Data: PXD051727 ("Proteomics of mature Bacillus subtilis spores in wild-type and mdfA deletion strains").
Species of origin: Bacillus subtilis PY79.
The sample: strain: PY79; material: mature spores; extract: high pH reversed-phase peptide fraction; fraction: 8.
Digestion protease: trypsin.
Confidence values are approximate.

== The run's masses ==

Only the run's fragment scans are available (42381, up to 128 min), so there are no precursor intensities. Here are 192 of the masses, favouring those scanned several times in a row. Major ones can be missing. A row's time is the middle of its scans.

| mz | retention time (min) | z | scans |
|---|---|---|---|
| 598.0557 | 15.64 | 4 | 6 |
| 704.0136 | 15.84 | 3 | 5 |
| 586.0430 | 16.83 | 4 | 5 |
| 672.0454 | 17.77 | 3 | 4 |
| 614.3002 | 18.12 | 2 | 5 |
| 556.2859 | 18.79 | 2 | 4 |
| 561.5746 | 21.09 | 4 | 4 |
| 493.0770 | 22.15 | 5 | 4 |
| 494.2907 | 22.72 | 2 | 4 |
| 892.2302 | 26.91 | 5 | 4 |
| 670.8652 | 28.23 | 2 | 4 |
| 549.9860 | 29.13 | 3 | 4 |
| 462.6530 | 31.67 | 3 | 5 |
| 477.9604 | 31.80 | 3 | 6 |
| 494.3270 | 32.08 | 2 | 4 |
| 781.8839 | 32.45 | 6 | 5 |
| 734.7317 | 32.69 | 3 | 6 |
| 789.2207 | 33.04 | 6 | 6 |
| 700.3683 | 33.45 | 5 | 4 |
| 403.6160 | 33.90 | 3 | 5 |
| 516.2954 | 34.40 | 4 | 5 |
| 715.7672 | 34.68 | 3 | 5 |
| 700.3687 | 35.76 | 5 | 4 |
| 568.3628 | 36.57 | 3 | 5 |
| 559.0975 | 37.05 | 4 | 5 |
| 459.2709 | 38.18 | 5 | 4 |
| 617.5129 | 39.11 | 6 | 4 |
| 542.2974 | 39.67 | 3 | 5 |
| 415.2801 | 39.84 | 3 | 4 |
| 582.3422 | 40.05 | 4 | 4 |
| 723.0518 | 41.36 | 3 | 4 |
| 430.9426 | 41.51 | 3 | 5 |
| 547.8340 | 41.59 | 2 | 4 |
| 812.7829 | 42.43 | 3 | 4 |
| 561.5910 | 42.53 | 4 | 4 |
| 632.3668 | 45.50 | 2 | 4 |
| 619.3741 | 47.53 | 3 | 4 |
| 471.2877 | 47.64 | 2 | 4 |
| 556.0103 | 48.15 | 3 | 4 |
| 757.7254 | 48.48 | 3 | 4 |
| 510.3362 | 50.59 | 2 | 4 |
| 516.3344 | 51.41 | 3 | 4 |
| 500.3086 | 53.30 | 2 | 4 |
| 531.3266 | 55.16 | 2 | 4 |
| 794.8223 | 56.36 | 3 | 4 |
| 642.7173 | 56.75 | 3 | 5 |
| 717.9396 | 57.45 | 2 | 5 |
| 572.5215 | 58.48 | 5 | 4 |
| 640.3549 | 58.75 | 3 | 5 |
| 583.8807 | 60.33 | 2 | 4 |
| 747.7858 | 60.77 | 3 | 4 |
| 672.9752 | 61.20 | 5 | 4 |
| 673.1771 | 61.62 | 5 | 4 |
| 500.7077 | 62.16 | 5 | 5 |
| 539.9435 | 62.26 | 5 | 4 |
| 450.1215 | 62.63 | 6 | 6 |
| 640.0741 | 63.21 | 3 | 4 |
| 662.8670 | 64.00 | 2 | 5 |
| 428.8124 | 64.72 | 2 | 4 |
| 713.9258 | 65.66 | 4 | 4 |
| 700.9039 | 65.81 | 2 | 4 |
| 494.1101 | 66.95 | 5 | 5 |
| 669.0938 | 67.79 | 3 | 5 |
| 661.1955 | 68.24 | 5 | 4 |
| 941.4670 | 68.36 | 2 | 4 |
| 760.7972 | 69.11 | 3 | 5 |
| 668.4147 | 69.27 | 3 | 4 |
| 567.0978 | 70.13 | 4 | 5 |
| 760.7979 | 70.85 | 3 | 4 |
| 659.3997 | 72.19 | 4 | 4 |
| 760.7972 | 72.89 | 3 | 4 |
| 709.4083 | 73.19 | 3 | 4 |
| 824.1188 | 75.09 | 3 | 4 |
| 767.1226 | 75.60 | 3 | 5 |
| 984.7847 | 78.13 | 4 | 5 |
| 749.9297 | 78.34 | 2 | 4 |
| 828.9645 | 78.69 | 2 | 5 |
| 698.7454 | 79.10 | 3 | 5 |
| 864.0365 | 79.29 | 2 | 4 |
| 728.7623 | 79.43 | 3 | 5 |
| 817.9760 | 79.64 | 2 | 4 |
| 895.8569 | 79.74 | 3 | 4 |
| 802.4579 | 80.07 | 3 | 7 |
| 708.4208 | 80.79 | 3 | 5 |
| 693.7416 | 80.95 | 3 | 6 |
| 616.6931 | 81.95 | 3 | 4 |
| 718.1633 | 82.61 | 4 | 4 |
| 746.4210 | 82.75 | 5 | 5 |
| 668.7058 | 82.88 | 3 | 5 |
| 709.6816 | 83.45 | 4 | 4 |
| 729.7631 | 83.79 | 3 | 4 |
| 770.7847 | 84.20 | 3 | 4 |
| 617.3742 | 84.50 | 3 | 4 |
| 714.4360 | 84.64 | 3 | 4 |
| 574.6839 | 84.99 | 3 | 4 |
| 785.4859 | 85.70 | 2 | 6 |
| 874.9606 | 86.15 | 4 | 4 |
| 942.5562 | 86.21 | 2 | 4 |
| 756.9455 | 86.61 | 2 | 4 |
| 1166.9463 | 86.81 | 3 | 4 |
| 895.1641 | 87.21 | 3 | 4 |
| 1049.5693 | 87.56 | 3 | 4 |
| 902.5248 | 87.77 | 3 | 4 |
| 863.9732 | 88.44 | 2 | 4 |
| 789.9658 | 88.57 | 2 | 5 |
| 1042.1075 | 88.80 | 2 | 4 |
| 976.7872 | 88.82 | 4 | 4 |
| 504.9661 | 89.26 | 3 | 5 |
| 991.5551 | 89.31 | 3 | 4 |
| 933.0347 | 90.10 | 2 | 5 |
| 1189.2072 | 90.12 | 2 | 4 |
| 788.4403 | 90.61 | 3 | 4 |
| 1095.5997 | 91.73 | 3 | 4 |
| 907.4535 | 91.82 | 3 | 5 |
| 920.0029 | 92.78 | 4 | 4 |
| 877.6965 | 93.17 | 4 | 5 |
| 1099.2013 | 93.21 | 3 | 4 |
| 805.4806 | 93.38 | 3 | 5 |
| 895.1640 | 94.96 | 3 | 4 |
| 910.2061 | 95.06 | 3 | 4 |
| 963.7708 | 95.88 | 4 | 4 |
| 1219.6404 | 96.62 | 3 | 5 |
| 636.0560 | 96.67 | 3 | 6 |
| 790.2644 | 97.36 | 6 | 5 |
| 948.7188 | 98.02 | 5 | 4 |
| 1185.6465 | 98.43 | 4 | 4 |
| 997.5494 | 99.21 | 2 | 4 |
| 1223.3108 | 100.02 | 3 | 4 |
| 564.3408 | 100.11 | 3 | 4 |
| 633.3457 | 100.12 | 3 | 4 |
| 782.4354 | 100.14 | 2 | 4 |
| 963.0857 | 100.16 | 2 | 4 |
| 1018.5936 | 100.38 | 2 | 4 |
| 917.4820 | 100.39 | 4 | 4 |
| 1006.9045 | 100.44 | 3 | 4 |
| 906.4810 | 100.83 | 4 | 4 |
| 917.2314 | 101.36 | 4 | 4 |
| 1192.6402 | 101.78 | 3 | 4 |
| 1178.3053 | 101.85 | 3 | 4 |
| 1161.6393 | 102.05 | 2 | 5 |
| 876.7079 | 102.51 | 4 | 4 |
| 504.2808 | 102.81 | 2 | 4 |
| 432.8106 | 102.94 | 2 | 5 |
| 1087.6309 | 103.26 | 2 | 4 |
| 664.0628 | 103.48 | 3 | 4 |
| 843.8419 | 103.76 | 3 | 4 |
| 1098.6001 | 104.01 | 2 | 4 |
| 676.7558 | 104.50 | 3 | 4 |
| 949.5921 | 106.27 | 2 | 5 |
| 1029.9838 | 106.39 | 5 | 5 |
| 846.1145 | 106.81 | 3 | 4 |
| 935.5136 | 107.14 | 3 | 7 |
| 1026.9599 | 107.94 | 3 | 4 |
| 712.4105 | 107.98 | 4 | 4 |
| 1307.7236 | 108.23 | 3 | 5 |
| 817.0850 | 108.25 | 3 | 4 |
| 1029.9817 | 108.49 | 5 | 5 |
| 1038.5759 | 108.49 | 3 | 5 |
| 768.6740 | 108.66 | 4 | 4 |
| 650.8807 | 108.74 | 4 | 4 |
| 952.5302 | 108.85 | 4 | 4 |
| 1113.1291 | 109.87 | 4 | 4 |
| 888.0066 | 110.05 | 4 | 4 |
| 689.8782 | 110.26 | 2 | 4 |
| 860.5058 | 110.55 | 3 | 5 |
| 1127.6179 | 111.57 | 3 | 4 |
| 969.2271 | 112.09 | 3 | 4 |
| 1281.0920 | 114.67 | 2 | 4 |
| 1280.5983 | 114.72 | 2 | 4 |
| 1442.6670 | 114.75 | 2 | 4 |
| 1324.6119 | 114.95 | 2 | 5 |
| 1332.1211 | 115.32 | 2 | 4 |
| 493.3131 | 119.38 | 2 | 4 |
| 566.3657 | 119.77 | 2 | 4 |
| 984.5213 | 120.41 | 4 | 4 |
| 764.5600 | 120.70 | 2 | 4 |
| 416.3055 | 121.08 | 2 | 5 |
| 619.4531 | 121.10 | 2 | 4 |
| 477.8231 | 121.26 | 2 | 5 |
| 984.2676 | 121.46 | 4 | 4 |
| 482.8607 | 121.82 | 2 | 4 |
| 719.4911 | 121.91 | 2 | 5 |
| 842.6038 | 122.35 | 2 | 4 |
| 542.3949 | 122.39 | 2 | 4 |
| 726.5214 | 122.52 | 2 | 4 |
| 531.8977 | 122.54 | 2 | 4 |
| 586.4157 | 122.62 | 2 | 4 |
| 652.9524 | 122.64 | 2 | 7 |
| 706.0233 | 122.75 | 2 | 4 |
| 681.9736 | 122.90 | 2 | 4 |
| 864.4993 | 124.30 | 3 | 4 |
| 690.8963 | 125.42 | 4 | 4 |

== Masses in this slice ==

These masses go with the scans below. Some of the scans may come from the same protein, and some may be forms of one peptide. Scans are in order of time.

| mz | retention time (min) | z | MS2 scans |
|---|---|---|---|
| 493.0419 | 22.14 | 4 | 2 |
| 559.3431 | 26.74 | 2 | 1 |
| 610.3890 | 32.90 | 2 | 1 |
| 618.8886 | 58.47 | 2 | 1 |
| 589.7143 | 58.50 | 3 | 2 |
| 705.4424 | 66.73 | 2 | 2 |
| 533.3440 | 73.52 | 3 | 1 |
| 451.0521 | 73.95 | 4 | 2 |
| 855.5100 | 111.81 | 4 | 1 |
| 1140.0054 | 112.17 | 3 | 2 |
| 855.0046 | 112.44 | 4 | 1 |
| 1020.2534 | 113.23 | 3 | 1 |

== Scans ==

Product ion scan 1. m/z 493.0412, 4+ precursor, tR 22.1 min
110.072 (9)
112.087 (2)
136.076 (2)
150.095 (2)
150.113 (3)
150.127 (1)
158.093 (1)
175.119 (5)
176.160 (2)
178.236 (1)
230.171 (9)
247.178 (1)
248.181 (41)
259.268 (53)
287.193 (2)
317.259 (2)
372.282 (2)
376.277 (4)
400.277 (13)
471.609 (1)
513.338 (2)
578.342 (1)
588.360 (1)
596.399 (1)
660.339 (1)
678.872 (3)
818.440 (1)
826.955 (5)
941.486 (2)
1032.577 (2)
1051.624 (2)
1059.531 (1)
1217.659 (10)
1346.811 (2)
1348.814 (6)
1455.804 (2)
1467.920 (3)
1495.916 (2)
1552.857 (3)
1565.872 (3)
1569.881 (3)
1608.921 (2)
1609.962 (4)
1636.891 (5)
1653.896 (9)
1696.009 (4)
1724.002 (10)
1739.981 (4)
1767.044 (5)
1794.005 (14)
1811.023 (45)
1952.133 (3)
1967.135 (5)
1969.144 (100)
Sequences that fit:
#1 [+229.1629]-GLPVRGQNSK[+229.1629]NNAR: high
Annotation:
* 112.087 = immonium R-NH3
* 158.093 = y1-NH3
* 175.119 = y1
* 230.171 = intact tag
* 287.193 = b1
* 372.282 = a2
* 400.277 = b2
* 596.399 = b4
* 678.872 = y10-NH3++
* 1032.577 = y7
* 1051.624 = b8
* 1217.659 = y9
* 1455.804 = y11-NH3
* 1467.920 = a10
* 1495.916 = b10
* 1552.857 = y12-NH3
* 1569.881 = y12
* 1609.962 = b11
* 1696.009 = a12
* 1724.002 = b12
* 1969.144 = parent

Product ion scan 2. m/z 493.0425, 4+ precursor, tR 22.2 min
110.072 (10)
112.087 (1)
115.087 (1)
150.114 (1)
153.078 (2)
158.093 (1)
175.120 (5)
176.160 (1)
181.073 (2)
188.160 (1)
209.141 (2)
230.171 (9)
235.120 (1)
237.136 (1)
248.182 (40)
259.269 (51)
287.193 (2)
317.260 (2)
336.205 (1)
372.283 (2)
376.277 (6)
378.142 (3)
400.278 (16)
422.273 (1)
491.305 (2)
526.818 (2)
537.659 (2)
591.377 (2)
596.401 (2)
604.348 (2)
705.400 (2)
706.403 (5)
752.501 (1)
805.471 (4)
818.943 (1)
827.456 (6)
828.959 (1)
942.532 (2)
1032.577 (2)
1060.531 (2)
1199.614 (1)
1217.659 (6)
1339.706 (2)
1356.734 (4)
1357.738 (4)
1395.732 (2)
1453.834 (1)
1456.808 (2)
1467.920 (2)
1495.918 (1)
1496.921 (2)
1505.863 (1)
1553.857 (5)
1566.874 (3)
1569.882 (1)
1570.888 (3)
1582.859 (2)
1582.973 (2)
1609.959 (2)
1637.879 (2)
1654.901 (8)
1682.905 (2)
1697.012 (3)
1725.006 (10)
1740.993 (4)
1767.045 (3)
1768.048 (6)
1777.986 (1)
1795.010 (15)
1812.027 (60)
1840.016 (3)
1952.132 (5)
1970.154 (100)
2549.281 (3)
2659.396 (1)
The same precursor as scan 1 and at about the same time. Shared peaks include scan 1's b2, b4, b10, b11, y1, y7, y9 and y12.
Sequences that fit:
#1 [+229.1629]-GLPVRGQNSK[+229.1629]NNAR: fairly high
Annotation:
* 112.087 = immonium R-NH3
* 158.093 = y1-NH3
* 175.120 = y1
* 230.171 = intact tag
* 287.193 = b1
* 372.283 = a2
* 400.278 = b2
* 596.401 = b4
* 752.501 = b5
* 1032.577 = y7
* 1217.659 = y9
* 1356.734 = y10-NH3
* 1357.738 = y10-NH3 M+1
* 1467.920 = a10
* 1495.918 = b10
* 1496.921 = b10 M+1
* 1569.882 = y12
* 1609.959 = b11

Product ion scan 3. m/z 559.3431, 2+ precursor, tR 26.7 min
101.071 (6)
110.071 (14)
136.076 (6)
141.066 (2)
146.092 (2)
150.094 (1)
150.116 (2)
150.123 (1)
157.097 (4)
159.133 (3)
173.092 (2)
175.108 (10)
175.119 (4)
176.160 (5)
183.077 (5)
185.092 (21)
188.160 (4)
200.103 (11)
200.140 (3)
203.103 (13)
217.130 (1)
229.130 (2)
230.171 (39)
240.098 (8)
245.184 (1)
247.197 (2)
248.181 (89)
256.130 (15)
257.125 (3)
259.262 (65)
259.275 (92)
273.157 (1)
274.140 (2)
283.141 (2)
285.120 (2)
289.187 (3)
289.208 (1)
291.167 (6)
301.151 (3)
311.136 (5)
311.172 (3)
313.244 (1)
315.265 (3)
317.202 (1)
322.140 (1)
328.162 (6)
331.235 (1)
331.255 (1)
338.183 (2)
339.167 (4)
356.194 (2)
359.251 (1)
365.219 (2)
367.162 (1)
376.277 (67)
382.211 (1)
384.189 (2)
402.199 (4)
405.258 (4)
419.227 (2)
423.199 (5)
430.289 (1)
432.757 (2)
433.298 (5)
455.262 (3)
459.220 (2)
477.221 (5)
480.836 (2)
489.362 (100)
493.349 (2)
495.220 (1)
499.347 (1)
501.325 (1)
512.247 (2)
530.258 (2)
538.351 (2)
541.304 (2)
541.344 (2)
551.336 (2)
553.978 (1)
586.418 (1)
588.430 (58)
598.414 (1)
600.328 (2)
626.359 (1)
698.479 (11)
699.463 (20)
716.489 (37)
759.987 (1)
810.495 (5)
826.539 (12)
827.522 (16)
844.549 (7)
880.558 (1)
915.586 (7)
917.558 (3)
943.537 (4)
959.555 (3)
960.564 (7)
Sequences that fit:
#1 TTAQQVLK[+229.1629]: high
Annotation:
* 101.071 = immonium Q
* 173.092 = TA internal
* 175.108 = a2
* 185.092 = b2-H2O
* 200.103 = AQ internal
* 203.103 = b2
* 229.130 = QQ-CO internal
* 230.171 = intact tag
* 256.130 = b3-H2O
* 257.125 = QQ internal
* 274.140 = b3
* 283.141 = TAQ-H2O internal
* 301.151 = TAQ internal
* 328.162 = AQQ internal
* 356.194 = QQV internal
* 359.251 = y1-NH3
* 376.277 = y1
* 384.189 = b4-H2O
* 402.199 = b4
* 489.362 = y2
* 512.247 = b5-H2O
* 530.258 = b5
* 588.430 = y3
* 698.479 = y4-H2O
* 699.463 = y4-NH3
* 716.489 = y4
* 827.522 = y5-NH3
* 844.549 = y5
* 915.586 = y6

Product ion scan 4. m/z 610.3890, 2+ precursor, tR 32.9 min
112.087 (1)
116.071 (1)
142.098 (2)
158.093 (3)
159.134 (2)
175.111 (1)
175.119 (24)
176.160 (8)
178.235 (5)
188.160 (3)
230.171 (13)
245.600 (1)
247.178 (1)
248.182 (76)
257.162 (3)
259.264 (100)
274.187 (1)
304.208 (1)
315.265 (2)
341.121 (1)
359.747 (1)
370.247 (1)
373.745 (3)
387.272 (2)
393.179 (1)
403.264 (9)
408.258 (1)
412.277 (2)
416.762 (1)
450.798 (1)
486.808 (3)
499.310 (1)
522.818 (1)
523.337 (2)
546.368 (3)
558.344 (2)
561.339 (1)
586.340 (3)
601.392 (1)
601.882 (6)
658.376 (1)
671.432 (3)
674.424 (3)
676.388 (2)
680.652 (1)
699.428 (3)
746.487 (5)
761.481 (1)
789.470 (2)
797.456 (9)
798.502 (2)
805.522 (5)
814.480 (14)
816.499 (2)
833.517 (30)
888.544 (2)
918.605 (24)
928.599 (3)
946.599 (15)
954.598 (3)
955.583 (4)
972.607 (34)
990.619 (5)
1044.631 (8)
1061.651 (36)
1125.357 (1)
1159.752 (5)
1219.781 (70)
Sequences that fit:
#1 [+229.1629]-HRRGLPVR: very low
Annotation:
* 112.087 = immonium R-NH3
* 158.093 = y1-NH3
* 175.119 = y1
* 230.171 = intact tag
* 257.162 = y2-NH3
* 274.187 = y2
* 416.762 = b5-NH3++
* 523.337 = b2
* 601.392 = parent-H2O++
* 601.882 = parent-NH3++
* 946.599 = b6

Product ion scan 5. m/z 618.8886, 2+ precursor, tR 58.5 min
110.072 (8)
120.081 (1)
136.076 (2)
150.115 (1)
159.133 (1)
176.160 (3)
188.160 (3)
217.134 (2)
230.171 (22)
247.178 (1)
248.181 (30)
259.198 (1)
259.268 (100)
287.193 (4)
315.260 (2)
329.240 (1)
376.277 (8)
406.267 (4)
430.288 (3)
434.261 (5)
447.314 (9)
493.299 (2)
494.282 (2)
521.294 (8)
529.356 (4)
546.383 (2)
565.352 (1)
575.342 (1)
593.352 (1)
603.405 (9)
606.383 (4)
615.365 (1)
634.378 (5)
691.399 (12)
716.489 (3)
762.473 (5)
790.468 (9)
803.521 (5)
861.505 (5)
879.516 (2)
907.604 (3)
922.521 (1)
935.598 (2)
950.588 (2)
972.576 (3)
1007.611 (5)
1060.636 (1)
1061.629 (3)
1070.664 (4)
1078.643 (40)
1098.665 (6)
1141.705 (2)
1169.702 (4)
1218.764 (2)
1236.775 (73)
Sequences that fit:
#1 [+229.1629]-GFSLGVAK[+229.1629]: high
Annotation:
* 120.081 = immonium F
* 230.171 = intact tag
* 259.198 = a1
* 287.193 = b1
* 376.277 = y1
* 406.267 = a2
* 430.288 = y2-NH3
* 434.261 = b2
* 447.314 = y2
* 493.299 = a3
* 521.294 = b3
* 529.356 = y3-NH3
* 546.383 = y3
* 603.405 = y4
* 606.383 = a4
* 634.378 = b4
* 691.399 = b5
* 716.489 = y5
* 762.473 = a6
* 790.468 = b6
* 803.521 = y6
* 861.505 = b7
* 950.588 = y7
* 1236.775 = parent

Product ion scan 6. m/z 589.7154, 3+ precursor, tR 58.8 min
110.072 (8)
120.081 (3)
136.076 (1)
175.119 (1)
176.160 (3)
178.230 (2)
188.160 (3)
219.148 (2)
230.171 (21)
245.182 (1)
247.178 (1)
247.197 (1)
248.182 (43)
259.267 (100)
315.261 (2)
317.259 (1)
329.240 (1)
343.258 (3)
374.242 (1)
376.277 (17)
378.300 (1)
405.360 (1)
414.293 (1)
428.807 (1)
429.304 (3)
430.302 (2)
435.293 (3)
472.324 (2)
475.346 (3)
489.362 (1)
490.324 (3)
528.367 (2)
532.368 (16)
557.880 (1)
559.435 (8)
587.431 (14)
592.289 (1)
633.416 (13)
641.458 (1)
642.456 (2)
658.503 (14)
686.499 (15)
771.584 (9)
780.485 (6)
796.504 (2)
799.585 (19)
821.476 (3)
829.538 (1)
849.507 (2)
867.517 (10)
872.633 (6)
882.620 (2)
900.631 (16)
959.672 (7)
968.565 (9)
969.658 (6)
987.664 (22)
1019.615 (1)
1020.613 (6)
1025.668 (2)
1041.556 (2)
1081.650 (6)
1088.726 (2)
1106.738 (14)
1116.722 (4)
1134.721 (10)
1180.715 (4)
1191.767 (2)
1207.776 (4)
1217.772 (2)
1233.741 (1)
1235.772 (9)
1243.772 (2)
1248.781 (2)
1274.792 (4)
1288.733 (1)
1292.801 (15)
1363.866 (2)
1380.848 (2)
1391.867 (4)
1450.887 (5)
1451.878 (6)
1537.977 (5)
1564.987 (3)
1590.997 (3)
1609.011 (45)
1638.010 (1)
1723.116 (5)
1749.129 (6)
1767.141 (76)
Sequences that fit:
#1 [+229.1629]-K[+229.1629]VLTSFTGVK[+229.1629]: high
Annotation:
* 120.081 = immonium F
* 230.171 = intact tag
* 376.277 = y1
* 475.346 = y2
* 532.368 = y3
* 559.435 = a1
* 587.431 = b1
* 633.416 = y4
* 658.503 = a2
* 686.499 = b2
* 771.584 = a3
* 780.485 = y5
* 799.585 = b3
* 849.507 = y6-H2O
* 867.517 = y6
* 872.633 = a4
* 882.620 = b4-H2O
* 900.631 = b4
* 959.672 = a5
* 968.565 = y7
* 969.658 = b5-H2O
* 987.664 = b5
* 1081.650 = y8
* 1116.722 = b6-H2O
* 1180.715 = y9
* 1217.772 = b7-H2O
* 1235.772 = b7
* 1274.792 = b8-H2O
* 1292.801 = b8
* 1391.867 = b9
* 1767.141 = parent

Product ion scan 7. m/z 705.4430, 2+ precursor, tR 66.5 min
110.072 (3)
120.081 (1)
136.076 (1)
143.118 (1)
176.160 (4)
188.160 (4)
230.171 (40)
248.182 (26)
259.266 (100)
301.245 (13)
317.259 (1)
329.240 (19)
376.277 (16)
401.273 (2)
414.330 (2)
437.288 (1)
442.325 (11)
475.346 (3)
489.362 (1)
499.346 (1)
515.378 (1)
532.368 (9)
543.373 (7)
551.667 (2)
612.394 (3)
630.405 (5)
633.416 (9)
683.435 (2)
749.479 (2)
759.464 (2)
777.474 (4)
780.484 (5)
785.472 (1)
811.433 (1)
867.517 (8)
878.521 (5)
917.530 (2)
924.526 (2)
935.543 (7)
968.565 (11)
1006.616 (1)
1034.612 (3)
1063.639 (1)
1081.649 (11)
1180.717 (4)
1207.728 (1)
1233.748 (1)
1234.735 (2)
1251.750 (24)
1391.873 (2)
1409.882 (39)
Compared with scan 6, the neutral mass is about 357.25 Da lighter. Shared peaks include scan 6's y1, y2, y3, y4, y5, y6, y7 and y8. Moved by the same mass: that scan's b2 to 329.240 (b1 here), b3 to 442.325 (b2 here), b4 to 543.373 (b3 here), b5 to 630.405 (b4 here), b7 to 878.521 (b6 here).
Sequences that fit:
#1 [+229.1629]-VLTSFTGVK[+229.1629]: high
Annotation:
* 120.081 = immonium F
* 230.171 = intact tag
* 301.245 = a1
* 329.240 = b1
* 376.277 = y1
* 414.330 = a2
* 442.325 = b2
* 475.346 = y2
* 515.378 = a3
* 532.368 = y3
* 543.373 = b3
* 612.394 = b4-H2O
* 630.405 = b4
* 633.416 = y4
* 749.479 = a5
* 759.464 = b5-H2O
* 777.474 = b5
* 780.484 = y5
* 867.517 = y6
* 878.521 = b6
* 917.530 = b7-H2O
* 935.543 = b7
* 968.565 = y7
* 1006.616 = a8
* 1034.612 = b8
* 1063.639 = y8-H2O
* 1081.649 = y8
* 1409.882 = parent

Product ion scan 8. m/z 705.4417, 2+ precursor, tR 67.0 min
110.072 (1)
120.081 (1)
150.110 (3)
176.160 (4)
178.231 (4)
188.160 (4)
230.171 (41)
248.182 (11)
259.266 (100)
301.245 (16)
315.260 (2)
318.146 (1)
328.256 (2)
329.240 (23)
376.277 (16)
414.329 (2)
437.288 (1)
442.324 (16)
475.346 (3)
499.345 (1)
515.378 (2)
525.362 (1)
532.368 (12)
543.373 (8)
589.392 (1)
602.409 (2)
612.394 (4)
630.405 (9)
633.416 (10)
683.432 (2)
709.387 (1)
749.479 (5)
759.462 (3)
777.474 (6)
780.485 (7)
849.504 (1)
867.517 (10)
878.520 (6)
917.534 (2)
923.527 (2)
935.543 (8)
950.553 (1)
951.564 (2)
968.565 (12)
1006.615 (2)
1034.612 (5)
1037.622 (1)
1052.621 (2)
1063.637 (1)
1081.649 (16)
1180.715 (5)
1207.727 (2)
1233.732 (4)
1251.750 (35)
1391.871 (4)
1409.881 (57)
Same precursor as scan 7. The peaks in common include scan 7's y1, y2, y3, y4, y5, y6, y7 and y8.
Sequences that fit:
#1 [+229.1629]-VLTSFTGVK[+229.1629]: high
Annotation:
* 120.081 = immonium F
* 230.171 = intact tag
* 301.245 = a1
* 329.240 = b1
* 376.277 = y1
* 414.329 = a2
* 442.324 = b2
* 475.346 = y2
* 515.378 = a3
* 525.362 = b3-H2O
* 532.368 = y3
* 543.373 = b3
* 602.409 = a4
* 612.394 = b4-H2O
* 630.405 = b4
* 633.416 = y4
* 749.479 = a5
* 759.462 = b5-H2O
* 777.474 = b5
* 780.485 = y5
* 849.504 = y6-H2O
* 867.517 = y6
* 878.520 = b6
* 917.534 = b7-H2O
* 935.543 = b7
* 950.553 = y7-H2O
* 968.565 = y7
* 1006.615 = a8
* 1034.612 = b8
* 1063.637 = y8-H2O
* 1081.649 = y8
* 1409.881 = parent

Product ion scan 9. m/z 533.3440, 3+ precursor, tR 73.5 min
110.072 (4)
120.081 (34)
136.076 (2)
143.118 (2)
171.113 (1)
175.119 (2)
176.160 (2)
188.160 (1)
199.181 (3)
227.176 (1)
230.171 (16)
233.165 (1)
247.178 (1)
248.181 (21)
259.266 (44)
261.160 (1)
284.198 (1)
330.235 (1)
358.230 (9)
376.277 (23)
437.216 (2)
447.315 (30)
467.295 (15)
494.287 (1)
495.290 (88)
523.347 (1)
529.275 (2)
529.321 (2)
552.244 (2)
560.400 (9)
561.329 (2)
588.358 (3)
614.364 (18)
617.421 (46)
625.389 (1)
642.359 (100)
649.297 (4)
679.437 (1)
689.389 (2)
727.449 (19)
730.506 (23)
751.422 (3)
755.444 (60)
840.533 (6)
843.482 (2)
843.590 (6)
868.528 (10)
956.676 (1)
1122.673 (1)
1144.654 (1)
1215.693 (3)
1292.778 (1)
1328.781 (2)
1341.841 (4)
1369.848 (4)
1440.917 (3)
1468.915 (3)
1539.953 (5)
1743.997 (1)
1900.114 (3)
Sequences that fit:
#1 [+229.1629]-QHFLILGLAK[+229.1629]: high
Annotation:
* 110.072 = immonium H
* 120.081 = immonium F
* 143.118 = LG-CO internal
* 171.113 = LG internal
* 199.181 = LI-CO internal
* 227.176 = LI internal
* 230.171 = intact tag
* 233.165 = FL-CO internal
* 261.160 = FL internal
* 284.198 = ILG internal
* 330.235 = a1
* 358.230 = b1
* 376.277 = y1
* 447.315 = y2
* 467.295 = a2
* 495.290 = b2
* 560.400 = y3
* 614.364 = a3
* 617.421 = y4
* 642.359 = b3
* 727.449 = a4
* 730.506 = y5
* 755.444 = b4
* 840.533 = a5
* 843.590 = y6
* 868.528 = b5
* 956.676 = y7

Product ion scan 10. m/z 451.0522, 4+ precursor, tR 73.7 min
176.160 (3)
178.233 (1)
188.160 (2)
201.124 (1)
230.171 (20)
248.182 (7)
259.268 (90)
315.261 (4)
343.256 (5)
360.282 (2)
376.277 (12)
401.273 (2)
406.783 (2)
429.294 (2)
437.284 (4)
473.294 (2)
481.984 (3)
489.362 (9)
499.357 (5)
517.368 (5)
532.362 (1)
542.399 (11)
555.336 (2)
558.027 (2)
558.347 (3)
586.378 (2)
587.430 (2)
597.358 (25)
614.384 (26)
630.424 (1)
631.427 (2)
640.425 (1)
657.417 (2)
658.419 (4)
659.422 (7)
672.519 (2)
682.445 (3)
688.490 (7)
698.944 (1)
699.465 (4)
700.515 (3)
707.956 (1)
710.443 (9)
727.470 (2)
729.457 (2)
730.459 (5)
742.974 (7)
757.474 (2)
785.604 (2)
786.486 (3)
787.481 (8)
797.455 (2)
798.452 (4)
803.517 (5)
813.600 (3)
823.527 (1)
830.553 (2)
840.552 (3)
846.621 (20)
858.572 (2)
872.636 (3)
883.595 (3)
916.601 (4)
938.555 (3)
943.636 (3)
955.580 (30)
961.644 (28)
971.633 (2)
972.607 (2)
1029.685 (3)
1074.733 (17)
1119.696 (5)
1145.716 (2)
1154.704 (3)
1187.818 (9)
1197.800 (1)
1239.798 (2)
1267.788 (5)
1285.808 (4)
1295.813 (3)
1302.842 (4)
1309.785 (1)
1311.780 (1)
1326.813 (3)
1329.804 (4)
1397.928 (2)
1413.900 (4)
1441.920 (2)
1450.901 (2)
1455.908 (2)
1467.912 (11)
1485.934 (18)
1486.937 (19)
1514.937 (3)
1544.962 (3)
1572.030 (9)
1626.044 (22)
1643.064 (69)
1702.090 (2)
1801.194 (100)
Sequences that fit:
#1 [+229.1629]-IRDIIDK[+229.1629]LK[+229.1629]: high
Annotation:
* 230.171 = intact tag
* 315.261 = a1
* 343.256 = b1
* 376.277 = y1
* 489.362 = y2
* 499.357 = b2
* 586.378 = IDK[+229.1629] internal
* 597.358 = b3-NH3
* 614.384 = b3
* 699.465 = IIDK[+229.1629] internal
* 710.443 = b4-NH3
* 727.470 = b4
* 823.527 = b5-NH3
* 840.552 = b5
* 846.621 = y3
* 938.555 = b6-NH3
* 943.636 = y4-H2O
* 955.580 = b6
* 961.644 = y4
* 1074.733 = y5
* 1187.818 = y6
* 1285.808 = y7-NH3
* 1295.813 = b7-NH3
* 1302.842 = y7
* 1441.920 = y8-NH3
* 1801.194 = parent

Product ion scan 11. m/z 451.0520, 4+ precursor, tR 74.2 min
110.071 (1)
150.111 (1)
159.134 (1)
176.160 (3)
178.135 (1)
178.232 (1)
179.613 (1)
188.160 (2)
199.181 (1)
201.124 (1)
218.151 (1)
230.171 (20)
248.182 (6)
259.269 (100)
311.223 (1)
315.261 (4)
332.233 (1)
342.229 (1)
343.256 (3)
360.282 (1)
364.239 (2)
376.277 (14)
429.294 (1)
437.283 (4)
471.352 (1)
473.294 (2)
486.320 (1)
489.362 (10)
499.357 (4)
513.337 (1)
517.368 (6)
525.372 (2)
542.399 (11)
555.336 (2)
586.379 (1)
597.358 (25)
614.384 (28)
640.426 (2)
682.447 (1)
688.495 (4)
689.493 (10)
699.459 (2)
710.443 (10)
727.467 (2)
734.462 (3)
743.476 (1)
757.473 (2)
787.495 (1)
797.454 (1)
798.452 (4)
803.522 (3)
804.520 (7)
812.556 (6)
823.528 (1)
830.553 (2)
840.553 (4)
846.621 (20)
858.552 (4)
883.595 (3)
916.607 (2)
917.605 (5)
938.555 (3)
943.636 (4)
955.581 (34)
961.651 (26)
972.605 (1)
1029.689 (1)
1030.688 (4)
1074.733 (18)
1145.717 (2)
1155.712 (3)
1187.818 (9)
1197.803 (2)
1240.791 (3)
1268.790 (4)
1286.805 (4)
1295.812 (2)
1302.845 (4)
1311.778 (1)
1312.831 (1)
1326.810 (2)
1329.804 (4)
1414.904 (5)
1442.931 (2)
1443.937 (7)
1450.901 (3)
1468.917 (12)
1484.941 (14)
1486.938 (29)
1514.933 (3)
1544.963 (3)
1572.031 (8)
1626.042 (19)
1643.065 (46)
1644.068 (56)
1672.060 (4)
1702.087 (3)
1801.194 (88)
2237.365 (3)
Same precursor as scan 10. Shared peaks include that scan's b6, y1, y2, y3, y4, y5, y6 and y7.
Sequences that fit:
#1 [+229.1629]-IRDIIDK[+229.1629]LK[+229.1629]: high
Annotation:
* 230.171 = intact tag
* 315.261 = a1
* 343.256 = b1
* 364.239 = b4++
* 376.277 = y1
* 471.352 = y2-H2O
* 489.362 = y2
* 499.357 = b2
* 586.379 = IDK[+229.1629] internal
* 597.358 = b3-NH3
* 614.384 = b3
* 699.459 = IIDK[+229.1629] internal
* 710.443 = b4-NH3
* 727.467 = b4
* 812.556 = a5
* 823.528 = b5-NH3
* 840.553 = b5
* 846.621 = y3
* 938.555 = b6-NH3
* 943.636 = y4-H2O
* 955.581 = b6
* 961.651 = y4
* 1074.733 = y5
* 1187.818 = y6
* 1295.812 = b7-NH3
* 1302.845 = y7
* 1312.831 = b7
* 1801.194 = parent

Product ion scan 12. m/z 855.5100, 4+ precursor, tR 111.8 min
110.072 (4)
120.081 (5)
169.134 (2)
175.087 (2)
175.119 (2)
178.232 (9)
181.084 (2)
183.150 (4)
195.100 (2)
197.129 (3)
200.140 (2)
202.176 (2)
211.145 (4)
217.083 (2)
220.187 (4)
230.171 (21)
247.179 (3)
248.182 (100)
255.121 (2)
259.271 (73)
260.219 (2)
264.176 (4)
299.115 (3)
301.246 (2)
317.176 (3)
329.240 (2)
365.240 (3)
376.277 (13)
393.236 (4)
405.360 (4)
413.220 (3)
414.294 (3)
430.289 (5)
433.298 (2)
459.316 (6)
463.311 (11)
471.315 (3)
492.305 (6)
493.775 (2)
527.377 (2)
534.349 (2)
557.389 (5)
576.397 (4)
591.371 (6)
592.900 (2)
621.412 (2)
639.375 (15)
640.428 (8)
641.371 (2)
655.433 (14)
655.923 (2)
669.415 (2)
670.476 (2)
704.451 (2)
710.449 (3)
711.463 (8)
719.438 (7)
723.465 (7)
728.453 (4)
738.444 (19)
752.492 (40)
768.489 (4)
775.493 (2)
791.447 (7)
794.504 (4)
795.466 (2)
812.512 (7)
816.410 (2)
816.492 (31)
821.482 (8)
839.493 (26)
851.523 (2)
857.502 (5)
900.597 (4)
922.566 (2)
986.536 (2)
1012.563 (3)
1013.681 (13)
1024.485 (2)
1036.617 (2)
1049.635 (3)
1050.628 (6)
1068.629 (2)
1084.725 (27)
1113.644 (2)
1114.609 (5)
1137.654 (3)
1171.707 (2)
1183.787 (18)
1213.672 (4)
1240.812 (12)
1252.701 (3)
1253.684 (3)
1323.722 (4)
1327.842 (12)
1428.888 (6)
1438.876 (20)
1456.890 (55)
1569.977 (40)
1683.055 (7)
Sequences that fit:
#1 [+229.1629]-K[+229.1629]AEIIAVGSELLLGQIAN[+0.9840]TNAQFISK[+229.1629] picked at isotope +2: medium
#2 [+229.1629]-K[+229.1629]AEIIAVGSELLLGQIANTNAQFISK[+229.1629] picked at isotope +3: very low
Annotation under the best match:
* 120.081 = immonium F
* 230.171 = intact tag
* 376.277 = y1
* 463.311 = y2
* 534.349 = b6-NH3++
* 576.397 = y3
* 723.465 = y4
* 851.523 = y5
* 900.597 = b4
* 922.566 = y6
* 1013.681 = b5
* 1036.617 = y7
* 1084.725 = b6
* 1137.654 = y8
* 1183.787 = b7
* 1240.812 = b8
* 1323.722 = y10
* 1327.842 = b9
* 1428.888 = a10
* 1438.876 = b10-H2O
* 1456.890 = b10
* 1569.977 = b11
* 1683.055 = b12

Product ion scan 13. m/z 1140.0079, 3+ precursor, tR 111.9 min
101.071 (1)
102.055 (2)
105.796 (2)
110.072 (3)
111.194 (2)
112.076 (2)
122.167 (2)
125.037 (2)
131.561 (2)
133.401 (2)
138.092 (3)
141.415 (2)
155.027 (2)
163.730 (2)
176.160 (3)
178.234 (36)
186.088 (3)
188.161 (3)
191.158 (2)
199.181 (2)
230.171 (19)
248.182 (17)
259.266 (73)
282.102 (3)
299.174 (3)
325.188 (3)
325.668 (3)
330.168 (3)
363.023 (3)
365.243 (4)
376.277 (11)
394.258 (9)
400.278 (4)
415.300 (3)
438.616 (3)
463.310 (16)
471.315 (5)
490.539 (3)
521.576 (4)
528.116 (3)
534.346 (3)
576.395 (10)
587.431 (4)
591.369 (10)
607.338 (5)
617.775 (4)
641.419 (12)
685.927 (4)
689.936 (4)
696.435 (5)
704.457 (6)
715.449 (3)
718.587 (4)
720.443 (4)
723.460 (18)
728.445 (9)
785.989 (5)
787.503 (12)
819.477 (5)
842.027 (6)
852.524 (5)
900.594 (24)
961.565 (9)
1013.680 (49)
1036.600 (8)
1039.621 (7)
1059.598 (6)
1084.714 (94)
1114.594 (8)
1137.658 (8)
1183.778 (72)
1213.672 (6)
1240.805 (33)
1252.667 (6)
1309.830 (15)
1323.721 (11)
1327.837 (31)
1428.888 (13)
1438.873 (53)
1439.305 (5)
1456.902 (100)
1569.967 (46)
Sequences that fit:
#1 [+229.1629]-K[+229.1629]AEIIAVGSELLLGQIAN[+0.9840]TNAQFISK[+229.1629] picked at isotope +1: fairly high
Annotation:
* 101.071 = immonium Q
* 102.055 = immonium E
* 186.088 = GQ internal
* 230.171 = intact tag
* 299.174 = LGQ internal
* 330.168 = SEL internal
* 376.277 = y1
* 394.258 = b3++
* 463.310 = y2
* 534.346 = b6-NH3++
* 576.395 = y3
* 587.431 = b1
* 723.460 = y4
* 787.503 = b3
* 842.027 = b12++
* 900.594 = b4
* 1013.680 = b5
* 1036.600 = y7
* 1084.714 = b6
* 1137.658 = y8
* 1183.778 = b7
* 1240.805 = b8
* 1252.667 = y9
* 1309.830 = b9-H2O
* 1323.721 = y10
* 1327.837 = b9
* 1438.873 = b10-H2O
* 1569.967 = b11

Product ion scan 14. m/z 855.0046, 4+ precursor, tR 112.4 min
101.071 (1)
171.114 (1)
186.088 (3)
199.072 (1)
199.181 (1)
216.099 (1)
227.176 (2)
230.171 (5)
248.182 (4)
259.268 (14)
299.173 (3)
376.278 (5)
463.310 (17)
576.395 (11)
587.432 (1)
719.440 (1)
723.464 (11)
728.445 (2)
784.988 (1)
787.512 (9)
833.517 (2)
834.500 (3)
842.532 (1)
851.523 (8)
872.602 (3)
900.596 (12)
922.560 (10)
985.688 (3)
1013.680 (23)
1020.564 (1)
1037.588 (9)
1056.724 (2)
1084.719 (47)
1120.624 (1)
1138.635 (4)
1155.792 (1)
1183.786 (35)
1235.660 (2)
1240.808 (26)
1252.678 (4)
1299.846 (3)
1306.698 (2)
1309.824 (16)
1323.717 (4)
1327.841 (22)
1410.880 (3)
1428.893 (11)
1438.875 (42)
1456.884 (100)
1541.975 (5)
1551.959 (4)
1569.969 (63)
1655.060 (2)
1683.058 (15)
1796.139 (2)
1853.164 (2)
Sequences that fit:
#1 [+229.1629]-K[+229.1629]AEIIAVGSELLLGQIANTN[+0.9840]AQFISK[+229.1629]: high
Annotation:
* 101.071 = immonium Q
* 171.114 = AV internal
* 186.088 = GQ internal
* 199.181 = II-CO internal
* 216.099 = NT internal
* 227.176 = II internal
* 230.171 = intact tag
* 299.173 = LGQ internal
* 376.278 = y1
* 463.310 = y2
* 576.395 = y3
* 587.432 = b1
* 723.464 = y4
* 787.512 = b3
* 833.517 = y5-H2O
* 834.500 = y5-NH3
* 851.523 = y5
* 872.602 = a4
* 900.596 = b4
* 922.560 = y6
* 985.688 = a5
* 1013.680 = b5
* 1020.564 = y7-NH3
* 1037.588 = y7
* 1056.724 = a6
* 1084.719 = b6
* 1120.624 = y8-H2O
* 1138.635 = y8
* 1155.792 = a7
* 1183.786 = b7
* 1235.660 = y9-NH3
* 1240.808 = b8
* 1252.678 = y9
* 1299.846 = a9
* 1306.698 = y10-NH3
* 1309.824 = b9-H2O
* 1323.717 = y10
* 1327.841 = b9
* 1428.893 = a10
* 1438.875 = b10-H2O
* 1456.884 = b10
* 1541.975 = a11
* 1551.959 = b11-H2O
* 1569.969 = b11
* 1655.060 = a12
* 1683.058 = b12
* 1796.139 = b13
* 1853.164 = b14

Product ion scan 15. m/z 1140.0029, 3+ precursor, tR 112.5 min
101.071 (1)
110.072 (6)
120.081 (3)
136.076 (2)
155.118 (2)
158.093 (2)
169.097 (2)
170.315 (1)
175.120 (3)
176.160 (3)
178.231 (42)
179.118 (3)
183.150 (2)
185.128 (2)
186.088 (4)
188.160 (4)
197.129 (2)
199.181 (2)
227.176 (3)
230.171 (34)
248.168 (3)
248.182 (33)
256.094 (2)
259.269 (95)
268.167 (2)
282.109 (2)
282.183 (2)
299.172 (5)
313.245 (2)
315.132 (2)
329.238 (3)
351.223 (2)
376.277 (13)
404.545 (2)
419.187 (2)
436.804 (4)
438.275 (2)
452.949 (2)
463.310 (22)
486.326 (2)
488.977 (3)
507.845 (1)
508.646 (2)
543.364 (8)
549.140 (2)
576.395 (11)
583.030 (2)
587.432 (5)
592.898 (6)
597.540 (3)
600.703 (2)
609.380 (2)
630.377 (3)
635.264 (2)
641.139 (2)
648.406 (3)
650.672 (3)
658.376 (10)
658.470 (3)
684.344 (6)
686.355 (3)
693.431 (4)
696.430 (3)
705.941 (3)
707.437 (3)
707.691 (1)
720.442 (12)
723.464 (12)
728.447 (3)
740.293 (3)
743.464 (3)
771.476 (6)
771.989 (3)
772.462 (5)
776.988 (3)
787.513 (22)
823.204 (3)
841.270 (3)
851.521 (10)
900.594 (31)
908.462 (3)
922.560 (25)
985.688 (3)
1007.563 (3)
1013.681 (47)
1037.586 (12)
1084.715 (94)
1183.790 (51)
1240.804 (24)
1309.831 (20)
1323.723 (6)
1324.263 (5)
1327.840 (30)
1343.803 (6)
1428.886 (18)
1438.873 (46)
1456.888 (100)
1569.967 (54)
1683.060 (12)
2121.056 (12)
Sequences that fit:
#1 [+229.1629]-K[+229.1629]AEIIAVGSELLLGQIANTN[+0.9840]AQFISK[+229.1629] picked at isotope +1: fairly high
Annotation:
* 101.071 = immonium Q
* 120.081 = immonium F
* 158.093 = GQ-CO internal
* 185.128 = IA internal
* 186.088 = GQ internal
* 199.181 = II-CO internal
* 227.176 = II internal
* 230.171 = intact tag
* 299.172 = LGQ internal
* 315.132 = N[+0.9840]AQ internal
* 376.277 = y1
* 463.310 = y2
* 576.395 = y3
* 587.432 = b1
* 658.470 = b2
* 720.442 = b10-NH3++
* 723.464 = y4
* 787.513 = b3
* 851.521 = y5
* 900.594 = b4
* 922.560 = y6
* 985.688 = a5
* 1013.681 = b5
* 1037.586 = y7
* 1084.715 = b6
* 1183.790 = b7
* 1240.804 = b8
* 1309.831 = b9-H2O
* 1323.723 = y10
* 1327.840 = b9
* 1428.886 = a10
* 1438.873 = b10-H2O
* 1456.888 = b10
* 1569.967 = b11
* 1683.060 = b12

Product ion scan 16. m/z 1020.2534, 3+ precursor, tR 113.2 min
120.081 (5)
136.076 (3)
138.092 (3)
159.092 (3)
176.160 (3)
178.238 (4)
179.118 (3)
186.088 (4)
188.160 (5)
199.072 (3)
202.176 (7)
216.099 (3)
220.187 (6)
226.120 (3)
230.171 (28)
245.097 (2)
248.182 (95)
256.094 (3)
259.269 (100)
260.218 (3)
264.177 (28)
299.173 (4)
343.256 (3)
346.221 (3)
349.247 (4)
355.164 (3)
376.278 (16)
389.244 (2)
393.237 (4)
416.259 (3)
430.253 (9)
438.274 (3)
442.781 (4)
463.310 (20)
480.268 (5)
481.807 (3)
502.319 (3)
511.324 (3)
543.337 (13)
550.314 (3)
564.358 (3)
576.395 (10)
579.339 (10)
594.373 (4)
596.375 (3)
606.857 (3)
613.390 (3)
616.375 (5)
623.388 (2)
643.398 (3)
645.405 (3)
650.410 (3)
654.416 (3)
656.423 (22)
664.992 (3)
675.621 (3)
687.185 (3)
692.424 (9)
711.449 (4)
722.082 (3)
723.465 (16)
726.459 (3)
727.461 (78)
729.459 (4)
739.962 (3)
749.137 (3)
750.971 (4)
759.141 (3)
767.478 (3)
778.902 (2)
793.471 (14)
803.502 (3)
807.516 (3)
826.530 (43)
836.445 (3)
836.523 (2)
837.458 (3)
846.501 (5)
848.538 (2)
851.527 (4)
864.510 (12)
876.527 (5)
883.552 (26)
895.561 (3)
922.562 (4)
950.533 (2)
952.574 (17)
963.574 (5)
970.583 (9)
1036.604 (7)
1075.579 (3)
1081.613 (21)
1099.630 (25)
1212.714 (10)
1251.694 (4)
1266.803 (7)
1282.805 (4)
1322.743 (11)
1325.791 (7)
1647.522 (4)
Against scan 14, the neutral mass is about 358.25 Da lighter. Shared peaks include scan 14's y1, y2, y3, y4, y5 and y6.
Sequences that fit:
#1 [+229.1629]-AEIIAVGSELLLGQIANTNAQFISK[+229.1629]: high
Annotation:
* 120.081 = immonium F
* 186.088 = GQ internal
* 216.099 = NT internal
* 230.171 = intact tag
* 299.173 = LGQ internal
* 376.278 = y1
* 430.253 = b2
* 463.310 = y2
* 543.337 = b3
* 576.395 = y3
* 656.423 = b4
* 723.465 = y4
* 727.461 = b5
* 826.530 = b6
* 851.527 = y5
* 883.552 = b7
* 922.562 = y6
* 952.574 = b8-H2O
* 970.583 = b8
* 1036.604 = y7
* 1081.613 = b9-H2O
* 1099.630 = b9
* 1212.714 = b10
* 1251.694 = y9
* 1322.743 = y10
* 1325.791 = b11

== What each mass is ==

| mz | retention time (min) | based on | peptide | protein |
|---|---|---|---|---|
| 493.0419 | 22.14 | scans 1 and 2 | [+229.1629]-GLPVRGQNSK[+229.1629]NNAR | rpsM |
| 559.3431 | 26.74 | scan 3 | TTAQQVLK[+229.1629] | rpsM |
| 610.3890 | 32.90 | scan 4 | [+229.1629]-HRRGLPVR (only a guess) | rpsM, if the peptide is right |
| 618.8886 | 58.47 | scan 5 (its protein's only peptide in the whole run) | [+229.1629]-GFSLGVAK[+229.1629] | pdhI (rests on one peptide) |
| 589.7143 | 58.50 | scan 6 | [+229.1629]-K[+229.1629]VLTSFTGVK[+229.1629] | murD |
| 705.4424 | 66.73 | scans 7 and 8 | [+229.1629]-VLTSFTGVK[+229.1629] | murD |
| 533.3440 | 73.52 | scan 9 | [+229.1629]-QHFLILGLAK[+229.1629] | murD |
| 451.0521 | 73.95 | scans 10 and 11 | [+229.1629]-IRDIIDK[+229.1629]LK[+229.1629] | rpsM |
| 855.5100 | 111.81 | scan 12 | [+229.1629]-K[+229.1629]AEIIAVGSELLLGQIAN[+0.9840]TNAQFISK[+229.1629] picked at isotope +2 (uncertain) | cinA |
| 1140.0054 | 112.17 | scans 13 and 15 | [+229.1629]-K[+229.1629]AEIIAVGSELLLGQIAN[+0.9840]TNAQFISK[+229.1629] picked at isotope +1 | cinA |
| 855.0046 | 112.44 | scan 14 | [+229.1629]-K[+229.1629]AEIIAVGSELLLGQIANTN[+0.9840]AQFISK[+229.1629] | cinA |
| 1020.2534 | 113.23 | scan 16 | [+229.1629]-AEIIAVGSELLLGQIANTNAQFISK[+229.1629] | cinA |

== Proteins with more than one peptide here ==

- Scans 1, 2, 3, 10 and 11: 3 peptides of Small ribosomal subunit protein uS13 (rpsM, P20282). These scans cover residues 28-35, 56-64 and 94-107 of its 121 residues. Scan 4 may belong here too.
- Scans 6, 7, 8 and 9: 3 peptides of UDP-N-acetylmuramoylalanine--D-glutamate ligase (murD, Q03522). These scans cover residues 10-19 and 304-313 of its 451 residues.
- Scans 12, 13, 14, 15 and 16: 2 peptides of Putative competence-damage inducible protein (cinA, P46323). These scans cover residues 6-31 of its 416 residues.